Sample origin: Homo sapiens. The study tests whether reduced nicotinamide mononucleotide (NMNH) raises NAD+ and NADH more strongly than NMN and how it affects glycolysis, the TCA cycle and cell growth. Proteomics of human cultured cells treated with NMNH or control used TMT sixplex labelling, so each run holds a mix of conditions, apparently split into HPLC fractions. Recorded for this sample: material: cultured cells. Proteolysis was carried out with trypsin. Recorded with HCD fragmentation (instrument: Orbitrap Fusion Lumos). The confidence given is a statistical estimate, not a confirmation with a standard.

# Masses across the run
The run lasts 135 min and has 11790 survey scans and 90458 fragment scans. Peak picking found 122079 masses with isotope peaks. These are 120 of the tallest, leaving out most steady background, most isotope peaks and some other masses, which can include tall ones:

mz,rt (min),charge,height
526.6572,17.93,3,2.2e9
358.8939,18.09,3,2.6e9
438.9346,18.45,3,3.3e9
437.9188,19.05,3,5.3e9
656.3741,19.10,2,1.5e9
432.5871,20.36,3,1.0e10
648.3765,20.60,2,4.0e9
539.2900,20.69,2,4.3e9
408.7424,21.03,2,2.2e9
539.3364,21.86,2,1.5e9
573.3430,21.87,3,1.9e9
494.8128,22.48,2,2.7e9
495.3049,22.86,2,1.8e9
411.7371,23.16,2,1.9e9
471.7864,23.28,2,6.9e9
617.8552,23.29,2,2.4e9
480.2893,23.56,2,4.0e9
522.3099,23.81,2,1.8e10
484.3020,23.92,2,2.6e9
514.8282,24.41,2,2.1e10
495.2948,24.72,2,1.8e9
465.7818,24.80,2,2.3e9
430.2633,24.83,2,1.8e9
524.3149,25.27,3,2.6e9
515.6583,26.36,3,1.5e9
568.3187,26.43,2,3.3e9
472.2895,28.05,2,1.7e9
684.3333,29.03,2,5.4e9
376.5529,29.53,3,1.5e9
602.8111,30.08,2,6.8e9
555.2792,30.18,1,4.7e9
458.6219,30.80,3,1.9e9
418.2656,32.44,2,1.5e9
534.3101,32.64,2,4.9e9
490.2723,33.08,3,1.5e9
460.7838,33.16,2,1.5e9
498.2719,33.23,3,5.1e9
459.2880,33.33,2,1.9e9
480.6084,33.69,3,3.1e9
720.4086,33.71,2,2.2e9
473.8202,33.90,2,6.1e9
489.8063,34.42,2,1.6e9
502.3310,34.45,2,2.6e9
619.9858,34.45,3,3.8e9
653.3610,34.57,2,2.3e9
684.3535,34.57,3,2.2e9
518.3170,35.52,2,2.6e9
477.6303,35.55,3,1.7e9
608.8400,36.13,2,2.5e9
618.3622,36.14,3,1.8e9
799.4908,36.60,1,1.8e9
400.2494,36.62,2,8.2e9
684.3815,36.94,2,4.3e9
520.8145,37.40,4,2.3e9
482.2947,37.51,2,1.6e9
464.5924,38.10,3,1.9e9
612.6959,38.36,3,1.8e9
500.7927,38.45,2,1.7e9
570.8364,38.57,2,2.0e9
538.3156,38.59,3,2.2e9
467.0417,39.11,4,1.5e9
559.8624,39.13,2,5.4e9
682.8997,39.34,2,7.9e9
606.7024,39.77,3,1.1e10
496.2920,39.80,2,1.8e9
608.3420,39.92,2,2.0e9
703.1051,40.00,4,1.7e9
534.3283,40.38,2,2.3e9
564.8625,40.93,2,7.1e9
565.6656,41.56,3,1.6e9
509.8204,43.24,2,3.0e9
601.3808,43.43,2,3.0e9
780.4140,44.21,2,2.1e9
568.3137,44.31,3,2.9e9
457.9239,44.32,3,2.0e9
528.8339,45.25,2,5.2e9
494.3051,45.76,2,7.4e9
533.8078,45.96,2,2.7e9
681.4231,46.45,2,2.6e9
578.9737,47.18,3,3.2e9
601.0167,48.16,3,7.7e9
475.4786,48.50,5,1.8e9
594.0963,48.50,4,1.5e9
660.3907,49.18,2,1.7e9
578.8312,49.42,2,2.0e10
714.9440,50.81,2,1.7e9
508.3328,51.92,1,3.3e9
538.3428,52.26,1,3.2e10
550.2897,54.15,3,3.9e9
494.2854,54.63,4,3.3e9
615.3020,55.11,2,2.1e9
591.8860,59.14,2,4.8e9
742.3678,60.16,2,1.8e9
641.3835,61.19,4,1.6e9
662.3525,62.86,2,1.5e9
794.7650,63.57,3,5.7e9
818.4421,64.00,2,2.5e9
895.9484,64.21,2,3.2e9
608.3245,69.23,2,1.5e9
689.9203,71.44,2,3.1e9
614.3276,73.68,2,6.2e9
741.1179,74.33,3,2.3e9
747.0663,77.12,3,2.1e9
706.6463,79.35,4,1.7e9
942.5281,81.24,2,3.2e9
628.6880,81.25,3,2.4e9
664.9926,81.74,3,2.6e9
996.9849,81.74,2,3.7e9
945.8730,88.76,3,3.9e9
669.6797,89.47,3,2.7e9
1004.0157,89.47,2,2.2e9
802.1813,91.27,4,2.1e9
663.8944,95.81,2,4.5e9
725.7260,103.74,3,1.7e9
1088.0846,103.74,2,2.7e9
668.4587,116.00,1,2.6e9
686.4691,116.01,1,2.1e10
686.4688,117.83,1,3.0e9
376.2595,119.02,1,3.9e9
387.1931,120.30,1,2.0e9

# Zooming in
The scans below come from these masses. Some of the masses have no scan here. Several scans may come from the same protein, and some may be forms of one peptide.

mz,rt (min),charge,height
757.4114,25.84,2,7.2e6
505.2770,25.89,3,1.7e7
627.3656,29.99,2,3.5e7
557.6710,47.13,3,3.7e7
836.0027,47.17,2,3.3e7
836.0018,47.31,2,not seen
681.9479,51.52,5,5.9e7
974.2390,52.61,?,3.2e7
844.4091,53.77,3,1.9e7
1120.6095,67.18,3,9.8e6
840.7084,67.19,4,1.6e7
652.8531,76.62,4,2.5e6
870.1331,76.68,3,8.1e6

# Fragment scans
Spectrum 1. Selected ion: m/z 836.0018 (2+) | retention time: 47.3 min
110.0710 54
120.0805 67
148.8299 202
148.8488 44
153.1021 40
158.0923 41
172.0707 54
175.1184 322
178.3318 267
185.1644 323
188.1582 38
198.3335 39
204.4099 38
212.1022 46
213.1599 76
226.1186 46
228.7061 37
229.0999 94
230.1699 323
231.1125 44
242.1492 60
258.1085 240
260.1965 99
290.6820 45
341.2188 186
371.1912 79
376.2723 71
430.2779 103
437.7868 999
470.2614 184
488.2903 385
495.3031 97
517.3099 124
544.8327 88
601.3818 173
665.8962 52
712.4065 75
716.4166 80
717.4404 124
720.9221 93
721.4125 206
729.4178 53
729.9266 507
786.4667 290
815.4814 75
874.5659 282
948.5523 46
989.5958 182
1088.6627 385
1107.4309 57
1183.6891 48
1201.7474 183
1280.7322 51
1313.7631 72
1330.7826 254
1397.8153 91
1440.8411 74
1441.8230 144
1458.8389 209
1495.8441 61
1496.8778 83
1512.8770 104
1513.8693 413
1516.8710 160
Top candidate: VIQEIVDK[TMT6plex]SGVVR
Match confidence: firm
Fragment matches: {"y1-NH3": 158.0923, "y1": 175.1184, "a2": 185.1644, "b2": 213.1599, "whole tag": 230.1699, "IQ internal": 242.1492, "QE internal": 258.1085, "b3": 341.2188, "IQE internal": 371.1912, "y4": 430.2779, "y6^2": 437.7868, "b4": 470.2614, "y7^2": 495.3031, "y5": 517.3099, "y8^2": 544.8327, "y9^2": 601.3818, "y10^2": 665.8962, "y11-H2O^2": 720.9221, "y11-NH3^2": 721.4125, "y11^2": 729.9266, "y12^2": 786.4667, "y6": 874.5659, "y7": 989.5958, "y8": 1088.6627, "y9": 1201.7474, "b10-H2O": 1280.7322, "y10-NH3": 1313.7631, "y10": 1330.7826, "b11": 1397.8153, "y11-H2O": 1440.8411, "y11-NH3": 1441.8230, "y11": 1458.8389, "b12": 1496.8778}

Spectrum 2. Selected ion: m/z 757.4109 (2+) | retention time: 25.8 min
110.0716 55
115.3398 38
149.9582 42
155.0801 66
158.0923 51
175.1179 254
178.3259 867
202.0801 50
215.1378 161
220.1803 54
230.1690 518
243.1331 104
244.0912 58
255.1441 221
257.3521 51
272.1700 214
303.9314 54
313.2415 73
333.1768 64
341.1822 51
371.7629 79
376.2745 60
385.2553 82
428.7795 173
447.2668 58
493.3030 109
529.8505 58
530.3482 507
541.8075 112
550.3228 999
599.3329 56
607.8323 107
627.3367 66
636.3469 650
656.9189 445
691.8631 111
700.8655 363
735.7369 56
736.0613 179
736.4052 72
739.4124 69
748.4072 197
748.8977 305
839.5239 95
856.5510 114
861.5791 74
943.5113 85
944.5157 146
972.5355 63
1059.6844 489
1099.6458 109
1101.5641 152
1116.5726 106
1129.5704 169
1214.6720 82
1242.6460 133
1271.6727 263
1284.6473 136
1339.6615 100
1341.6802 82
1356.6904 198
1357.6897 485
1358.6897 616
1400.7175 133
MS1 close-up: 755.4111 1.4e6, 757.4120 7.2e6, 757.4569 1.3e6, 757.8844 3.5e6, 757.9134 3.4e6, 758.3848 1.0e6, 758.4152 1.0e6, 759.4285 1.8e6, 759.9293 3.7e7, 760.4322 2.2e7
Top candidate: IEGDNENK[TMT6plex]LPR
Match confidence: firm
Fragment matches: {"y1-NH3": 158.0923, "y1": 175.1179, "a2": 215.1378, "whole tag": 230.1690, "b2": 243.1331, "NE internal": 244.0912, "y2-NH3": 255.1441, "y2": 272.1700, "y3": 385.2553, "y5^2": 428.7795, "y6^2": 493.3030, "y7-NH3^2": 541.8075, "y7^2": 550.3228, "y8^2": 607.8323, "y9-H2O^2": 627.3367, "y9^2": 636.3469, "y10-H2O^2": 691.8631, "y10^2": 700.8655, "prec-H2O^2": 748.4072, "prec-NH3^2": 748.8977, "y5-NH3": 839.5239, "y5": 856.5510, "y7": 1099.6458, "a8": 1101.5641, "b8": 1129.5704, "y8": 1214.6720, "b9": 1242.6460, "y9": 1271.6727, "y10": 1400.7175}

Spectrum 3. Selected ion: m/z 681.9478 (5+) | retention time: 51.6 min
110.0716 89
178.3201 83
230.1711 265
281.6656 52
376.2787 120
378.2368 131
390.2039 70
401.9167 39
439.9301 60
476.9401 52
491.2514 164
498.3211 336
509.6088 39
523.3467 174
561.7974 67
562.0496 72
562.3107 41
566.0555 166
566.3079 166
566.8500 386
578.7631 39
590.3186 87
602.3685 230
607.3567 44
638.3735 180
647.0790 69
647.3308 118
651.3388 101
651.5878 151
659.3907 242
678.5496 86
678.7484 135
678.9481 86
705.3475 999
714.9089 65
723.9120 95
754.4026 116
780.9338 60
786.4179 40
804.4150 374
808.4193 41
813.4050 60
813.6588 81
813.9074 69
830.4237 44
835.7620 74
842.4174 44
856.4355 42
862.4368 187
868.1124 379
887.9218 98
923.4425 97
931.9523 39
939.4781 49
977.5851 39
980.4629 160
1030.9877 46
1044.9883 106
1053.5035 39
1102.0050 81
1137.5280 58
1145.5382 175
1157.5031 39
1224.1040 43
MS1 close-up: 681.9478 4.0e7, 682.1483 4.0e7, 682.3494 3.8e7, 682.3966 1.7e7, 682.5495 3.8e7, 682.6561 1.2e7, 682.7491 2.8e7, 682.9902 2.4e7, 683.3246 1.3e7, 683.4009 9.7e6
Top candidate: [TMT6plex]-C[Carbamidomethyl]TVDVPEDLREAC[Carbamidomethyl]ANENAHK[TMT6plex]DFK[TMT6plex]
Match confidence: firm
Fragment matches: {"Imm-H": 110.0716, "whole tag": 230.1711, "y1": 376.2787, "y5^3": 378.2368, "b1": 390.2039, "y6^3": 401.9167, "y7^3": 439.9301, "b2": 491.2514, "y4^2": 498.3211, "y2": 523.3467, "y5^2": 566.8500, "b3": 590.3186, "y6^2": 602.3685, "y3": 638.3735, "y7^2": 659.3907, "prec-NH3^5": 678.5496, "prec-NH3^5 13C": 678.7484, "prec-NH3^5 13C2": 678.9481, "b4": 705.3475, "y8-H2O^2": 714.9089, "y8^2": 723.9120, "y15^3": 754.4026, "y9^2": 780.9338, "b5": 804.4150, "y17^3": 835.7620, "y18^3": 868.1124, "b13^2": 887.9218, "b14^2": 923.4425, "y20^3": 939.4781, "b15^2": 980.4629, "b16^2": 1044.9883, "b17^2": 1102.0050, "b18^2": 1137.5280, "b8": 1145.5382}

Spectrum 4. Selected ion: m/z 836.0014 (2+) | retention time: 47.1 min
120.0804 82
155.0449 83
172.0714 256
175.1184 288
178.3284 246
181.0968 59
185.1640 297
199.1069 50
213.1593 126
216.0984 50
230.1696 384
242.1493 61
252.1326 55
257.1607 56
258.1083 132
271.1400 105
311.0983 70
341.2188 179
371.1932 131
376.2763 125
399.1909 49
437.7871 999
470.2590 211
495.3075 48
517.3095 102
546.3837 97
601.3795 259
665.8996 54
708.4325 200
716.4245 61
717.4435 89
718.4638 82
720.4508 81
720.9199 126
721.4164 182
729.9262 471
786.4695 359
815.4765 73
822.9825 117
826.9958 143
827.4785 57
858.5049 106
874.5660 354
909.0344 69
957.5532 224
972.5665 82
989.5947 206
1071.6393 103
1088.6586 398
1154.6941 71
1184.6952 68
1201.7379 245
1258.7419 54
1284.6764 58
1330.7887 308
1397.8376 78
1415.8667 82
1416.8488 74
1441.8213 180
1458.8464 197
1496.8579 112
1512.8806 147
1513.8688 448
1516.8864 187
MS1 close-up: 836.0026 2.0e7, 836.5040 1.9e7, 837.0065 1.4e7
Same precursor as scan 1 and at about the same time. Recurring here: scan 1's y8, y9, y9^2, y10, y10^2, y11, y11^2 and y12^2.
Top candidate: VIQEIVDK[TMT6plex]SGVVR
Match confidence: firm
Fragment matches: {"y1": 175.1184, "a2": 185.1640, "b2": 213.1593, "whole tag": 230.1696, "IQ internal": 242.1493, "y2-NH3": 257.1607, "QE internal": 258.1083, "b3": 341.2188, "IQE internal": 371.1932, "y6^2": 437.7871, "b4": 470.2590, "y5": 517.3095, "y9^2": 601.3795, "y10^2": 665.8996, "y11-H2O^2": 720.9199, "y11-NH3^2": 721.4164, "y11^2": 729.9262, "y12^2": 786.4695, "prec-H2O^2": 826.9958, "y6": 874.5660, "y7-NH3": 972.5665, "y7": 989.5947, "y8-NH3": 1071.6393, "y8": 1088.6586, "b8": 1154.6941, "y9": 1201.7379, "y10": 1330.7887, "y11-NH3": 1441.8213, "y11": 1458.8464}

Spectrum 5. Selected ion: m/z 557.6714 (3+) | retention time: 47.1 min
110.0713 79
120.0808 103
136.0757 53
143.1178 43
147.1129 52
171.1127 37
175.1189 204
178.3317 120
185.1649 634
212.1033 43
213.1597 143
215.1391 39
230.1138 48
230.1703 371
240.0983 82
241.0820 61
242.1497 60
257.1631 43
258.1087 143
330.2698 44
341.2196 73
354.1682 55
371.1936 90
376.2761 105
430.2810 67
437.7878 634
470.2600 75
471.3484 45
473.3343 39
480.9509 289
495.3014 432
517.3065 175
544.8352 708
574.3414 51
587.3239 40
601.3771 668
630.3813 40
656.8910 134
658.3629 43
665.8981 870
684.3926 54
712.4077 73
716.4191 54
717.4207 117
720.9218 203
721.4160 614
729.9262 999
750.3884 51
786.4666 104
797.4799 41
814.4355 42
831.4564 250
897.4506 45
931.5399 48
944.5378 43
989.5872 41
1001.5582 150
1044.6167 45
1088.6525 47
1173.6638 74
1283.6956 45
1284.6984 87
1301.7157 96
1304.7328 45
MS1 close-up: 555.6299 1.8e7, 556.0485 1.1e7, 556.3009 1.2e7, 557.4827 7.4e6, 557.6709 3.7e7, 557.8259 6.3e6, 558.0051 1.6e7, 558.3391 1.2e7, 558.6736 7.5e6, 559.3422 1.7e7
The same neutral mass as scan 1, in a different charge state and at about the same time. Recurring here: scan 1's y7, y7^2, y8, y8^2, y9^2, y10^2, y11^2 and y12^2.
Top candidate: VIQEIVDK[TMT6plex]SGVVR
Match confidence: firm
Fragment matches: {"y1": 175.1189, "a2": 185.1649, "b2": 213.1597, "QE-CO internal": 230.1138, "whole tag": 230.1703, "QE-H2O internal": 240.0983, "IQ internal": 242.1497, "y2-NH3": 257.1631, "QE internal": 258.1087, "b3": 341.2196, "IQE internal": 371.1936, "y4": 430.2810, "y6^2": 437.7878, "b4": 470.2600, "y7^2": 495.3014, "y5": 517.3065, "y8^2": 544.8352, "y9^2": 601.3771, "y10-H2O^2": 656.8910, "y10^2": 665.8981, "y11-H2O^2": 720.9218, "y11-NH3^2": 721.4160, "y11^2": 729.9262, "y12^2": 786.4666, "y7": 989.5872, "y8": 1088.6525}

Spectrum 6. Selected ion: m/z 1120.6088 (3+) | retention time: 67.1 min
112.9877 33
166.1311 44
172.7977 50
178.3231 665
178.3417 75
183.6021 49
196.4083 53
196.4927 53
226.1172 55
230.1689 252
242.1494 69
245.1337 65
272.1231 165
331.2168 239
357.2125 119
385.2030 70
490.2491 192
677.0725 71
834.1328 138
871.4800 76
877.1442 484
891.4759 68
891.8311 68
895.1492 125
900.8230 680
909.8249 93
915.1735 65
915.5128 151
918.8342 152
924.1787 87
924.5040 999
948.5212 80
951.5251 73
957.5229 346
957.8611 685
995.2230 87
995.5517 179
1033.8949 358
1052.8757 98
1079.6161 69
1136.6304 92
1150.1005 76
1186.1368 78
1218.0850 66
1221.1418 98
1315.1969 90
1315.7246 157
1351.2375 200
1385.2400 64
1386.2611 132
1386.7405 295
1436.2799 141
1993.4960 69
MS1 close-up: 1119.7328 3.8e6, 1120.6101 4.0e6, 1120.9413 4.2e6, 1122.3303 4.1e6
Top candidate: [TMT6plex]-TPGEEK[TMT6plex]IN[Deamidated]TLK[TMT6plex]EENTQEAAVLNGVS
Match confidence: fair
Also possible: [TMT6plex]-TPGEEK[TMT6plex]INTLK[TMT6plex]EEN[Deamidated]TQEAAVLNGVS, speculative
These differ only in where the modification sits.
Fragment matches for the leading candidate: {"whole tag": 230.1689, "b1": 331.2168, "y16-NH3^2": 957.5229, "b13^2": 1079.6161, "b14^2": 1136.6304, "b17^2": 1315.7246, "b18^2": 1351.2375, "b19^2": 1386.7405, "b20^2": 1436.2799}

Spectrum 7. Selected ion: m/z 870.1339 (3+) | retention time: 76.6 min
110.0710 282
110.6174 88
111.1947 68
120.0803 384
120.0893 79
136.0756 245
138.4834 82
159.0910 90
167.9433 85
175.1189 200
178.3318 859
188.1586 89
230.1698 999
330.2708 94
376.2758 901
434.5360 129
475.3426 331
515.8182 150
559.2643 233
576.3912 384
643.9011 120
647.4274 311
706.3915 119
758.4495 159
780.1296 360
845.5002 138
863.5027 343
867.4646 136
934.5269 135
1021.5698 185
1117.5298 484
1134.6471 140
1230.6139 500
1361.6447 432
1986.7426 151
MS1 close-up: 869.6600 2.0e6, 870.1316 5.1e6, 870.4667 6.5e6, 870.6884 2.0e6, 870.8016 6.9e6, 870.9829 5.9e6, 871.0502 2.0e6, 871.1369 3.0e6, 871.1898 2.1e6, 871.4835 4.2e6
Top candidate: IFYHPETTQLMILSASEATVK[TMT6plex]
Match confidence: firm
Fragment matches: {"Imm-H": 110.0710, "Imm-F": 120.0803, "Imm-Y": 136.0756, "whole tag": 230.1698, "y1": 376.2758, "y2": 475.3426, "b9^2": 559.2643, "y3": 576.3912, "y4": 647.4274, "y6-H2O": 845.5002, "y6": 863.5027, "y8": 1021.5698, "b9": 1117.5298, "y9": 1134.6471, "b10": 1230.6139, "b11": 1361.6447}

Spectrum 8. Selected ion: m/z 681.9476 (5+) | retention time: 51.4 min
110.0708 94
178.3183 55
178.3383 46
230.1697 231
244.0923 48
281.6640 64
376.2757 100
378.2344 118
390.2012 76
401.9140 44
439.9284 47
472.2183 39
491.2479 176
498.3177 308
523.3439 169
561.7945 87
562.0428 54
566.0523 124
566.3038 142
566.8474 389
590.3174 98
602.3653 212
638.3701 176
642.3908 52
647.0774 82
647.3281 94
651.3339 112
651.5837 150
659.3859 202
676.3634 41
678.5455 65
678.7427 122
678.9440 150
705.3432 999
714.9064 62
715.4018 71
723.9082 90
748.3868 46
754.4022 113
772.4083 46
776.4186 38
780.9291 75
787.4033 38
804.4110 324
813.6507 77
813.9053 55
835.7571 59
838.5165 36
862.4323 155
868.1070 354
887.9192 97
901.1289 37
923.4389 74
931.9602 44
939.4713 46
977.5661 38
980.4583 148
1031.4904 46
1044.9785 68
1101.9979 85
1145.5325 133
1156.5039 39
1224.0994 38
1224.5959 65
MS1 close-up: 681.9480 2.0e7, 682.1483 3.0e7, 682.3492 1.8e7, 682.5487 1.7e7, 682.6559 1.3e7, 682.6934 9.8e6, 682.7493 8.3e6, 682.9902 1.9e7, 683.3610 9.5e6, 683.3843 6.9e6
The same precursor as scan 3 and at about the same time. Recurring here: that scan's y7^2, y7^3, y8^2, y9^2, y15^3, y17^3, y18^3 and y20^3.
Top candidate: [TMT6plex]-C[Carbamidomethyl]TVDVPEDLREAC[Carbamidomethyl]ANENAHK[TMT6plex]DFK[TMT6plex]
Match confidence: firm
Fragment matches: {"Imm-H": 110.0708, "whole tag": 230.1697, "NE internal": 244.0923, "y1": 376.2757, "y5^3": 378.2344, "b1": 390.2012, "y6^3": 401.9140, "y7^3": 439.9284, "b2": 491.2479, "y4^2": 498.3177, "y2": 523.3439, "y5^2": 566.8474, "b3": 590.3174, "y6^2": 602.3653, "y3": 638.3701, "y7^2": 659.3859, "prec-NH3^5": 678.5455, "prec-NH3^5 13C": 678.7427, "prec-NH3^5 13C2": 678.9440, "b4": 705.3432, "y8-H2O^2": 714.9064, "y8-NH3^2": 715.4018, "y8^2": 723.9082, "y15^3": 754.4022, "a5": 776.4186, "y9^2": 780.9291, "b5": 804.4110, "y17^3": 835.7571, "y18^3": 868.1070, "b13^2": 887.9192, "y19^3": 901.1289, "b14^2": 923.4389, "y20^3": 939.4713, "b15^2": 980.4583, "b16^2": 1044.9785, "b17^2": 1101.9979, "b8": 1145.5325}

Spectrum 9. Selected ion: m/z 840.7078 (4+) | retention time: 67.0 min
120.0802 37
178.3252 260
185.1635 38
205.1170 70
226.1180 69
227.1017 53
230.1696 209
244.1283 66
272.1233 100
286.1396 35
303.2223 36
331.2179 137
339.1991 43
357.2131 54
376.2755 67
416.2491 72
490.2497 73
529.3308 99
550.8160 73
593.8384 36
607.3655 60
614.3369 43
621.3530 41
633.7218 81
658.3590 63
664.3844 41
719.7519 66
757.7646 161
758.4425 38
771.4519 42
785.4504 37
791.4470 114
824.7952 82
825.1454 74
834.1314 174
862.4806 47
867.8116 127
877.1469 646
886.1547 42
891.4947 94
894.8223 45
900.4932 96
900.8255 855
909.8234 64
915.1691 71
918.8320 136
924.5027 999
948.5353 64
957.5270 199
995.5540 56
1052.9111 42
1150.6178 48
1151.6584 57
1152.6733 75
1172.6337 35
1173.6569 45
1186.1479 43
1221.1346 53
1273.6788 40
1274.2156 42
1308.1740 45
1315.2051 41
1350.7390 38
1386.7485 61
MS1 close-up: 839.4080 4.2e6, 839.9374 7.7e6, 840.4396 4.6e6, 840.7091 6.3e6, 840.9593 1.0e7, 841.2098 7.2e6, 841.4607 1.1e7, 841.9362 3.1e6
Top candidate: [TMT6plex]-TPGEEK[TMT6plex]INTLK[TMT6plex]EENTQEAAVLN[Deamidated]GVS
Match confidence: good
Fragment matches: {"y2": 205.1170, "whole tag": 230.1696, "y3-H2O": 244.1283, "EAA internal": 272.1233, "LN[Deamidated]G internal": 286.1396, "a1": 303.2223, "b1": 331.2179, "y5": 490.2497, "b6^2": 550.8160, "b7^2": 607.3655, "b4": 614.3369, "b11^3": 633.7218, "b8^2": 664.3844, "b13^3": 719.7519, "b14^3": 757.7646, "b10^2": 771.4519, "b15^3": 791.4470, "b16^3": 834.1314, "b17^3": 877.1469, "b18^3": 900.8255, "b19^3": 924.5027, "b20^3": 957.5270, "b17^2": 1315.2051, "b18^2": 1350.7390}

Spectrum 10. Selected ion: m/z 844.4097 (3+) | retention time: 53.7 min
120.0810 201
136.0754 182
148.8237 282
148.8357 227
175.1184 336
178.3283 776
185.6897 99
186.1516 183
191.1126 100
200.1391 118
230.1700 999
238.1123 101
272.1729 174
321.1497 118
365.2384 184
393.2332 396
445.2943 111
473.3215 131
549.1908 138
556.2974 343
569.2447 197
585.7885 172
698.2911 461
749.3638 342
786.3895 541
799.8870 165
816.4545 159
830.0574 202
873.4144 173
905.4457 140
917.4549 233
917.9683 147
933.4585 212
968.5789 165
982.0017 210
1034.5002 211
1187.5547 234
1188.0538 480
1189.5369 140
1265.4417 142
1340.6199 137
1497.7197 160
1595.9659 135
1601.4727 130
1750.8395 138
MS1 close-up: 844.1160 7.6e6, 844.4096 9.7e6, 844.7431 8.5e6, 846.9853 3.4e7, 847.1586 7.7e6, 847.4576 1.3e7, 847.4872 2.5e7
Top candidate: [TMT6plex]-YYTEFTPTEK[TMT6plex]DEYAC[Carbamidomethyl]R
Match confidence: firm
Fragment matches: {"Imm-F": 120.0810, "Imm-Y": 136.0754, "y1": 175.1184, "whole tag": 230.1700, "a1": 365.2384, "b1": 393.2332, "b2": 556.2974, "y4": 569.2447, "y7^2": 585.7885, "y5": 698.2911, "y10^2": 749.3638, "b4": 786.3895, "y11^2": 799.8870, "y12^2": 873.4144, "b11^2": 917.4549, "b5": 933.4585, "b12^2": 982.0017, "b6": 1034.5002, "y10": 1497.7197}

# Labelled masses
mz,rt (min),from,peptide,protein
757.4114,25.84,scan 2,IEGDNENK[TMT6plex]LPR,FXR1
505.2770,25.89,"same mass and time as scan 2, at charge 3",IEGDNENK[TMT6plex]LPR,FXR1
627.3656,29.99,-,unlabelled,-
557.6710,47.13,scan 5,VIQEIVDK[TMT6plex]SGVVR,FXR1 (or a close relative)
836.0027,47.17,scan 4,VIQEIVDK[TMT6plex]SGVVR,FXR1 (or a close relative)
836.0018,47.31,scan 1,VIQEIVDK[TMT6plex]SGVVR,FXR1 (or a close relative)
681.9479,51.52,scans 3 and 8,[TMT6plex]-C[Carbamidomethyl]TVDVPEDLREAC[Carbamidomethyl]ANENAHK[TMT6plex]DFK[TMT6plex],FXR1
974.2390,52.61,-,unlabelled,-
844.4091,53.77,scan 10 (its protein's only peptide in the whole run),[TMT6plex]-YYTEFTPTEK[TMT6plex]DEYAC[Carbamidomethyl]R,B2M (rests on one peptide)
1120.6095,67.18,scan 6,[TMT6plex]-TPGEEK[TMT6plex]IN[Deamidated]TLK[TMT6plex]EENTQEAAVLNGVS (uncertain),"FXR1, if the peptide is right"
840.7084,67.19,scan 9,[TMT6plex]-TPGEEK[TMT6plex]INTLK[TMT6plex]EENTQEAAVLN[Deamidated]GVS,FXR1
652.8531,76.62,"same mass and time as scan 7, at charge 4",IFYHPETTQLMILSASEATVK[TMT6plex],FXR1
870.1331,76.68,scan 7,IFYHPETTQLMILSASEATVK[TMT6plex],FXR1

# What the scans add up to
- Scans 1, 2, 3, 4, 5, 7, 8 and 9: 5 peptides of RNA-binding protein FXR1 (FXR1, P51114). These scans cover residues 129-151, 159-179, 303-315, 318-328 and 597-621 of its 621 residues. 1 of the peptides could also come from a close relative. Scan 6 may belong here too.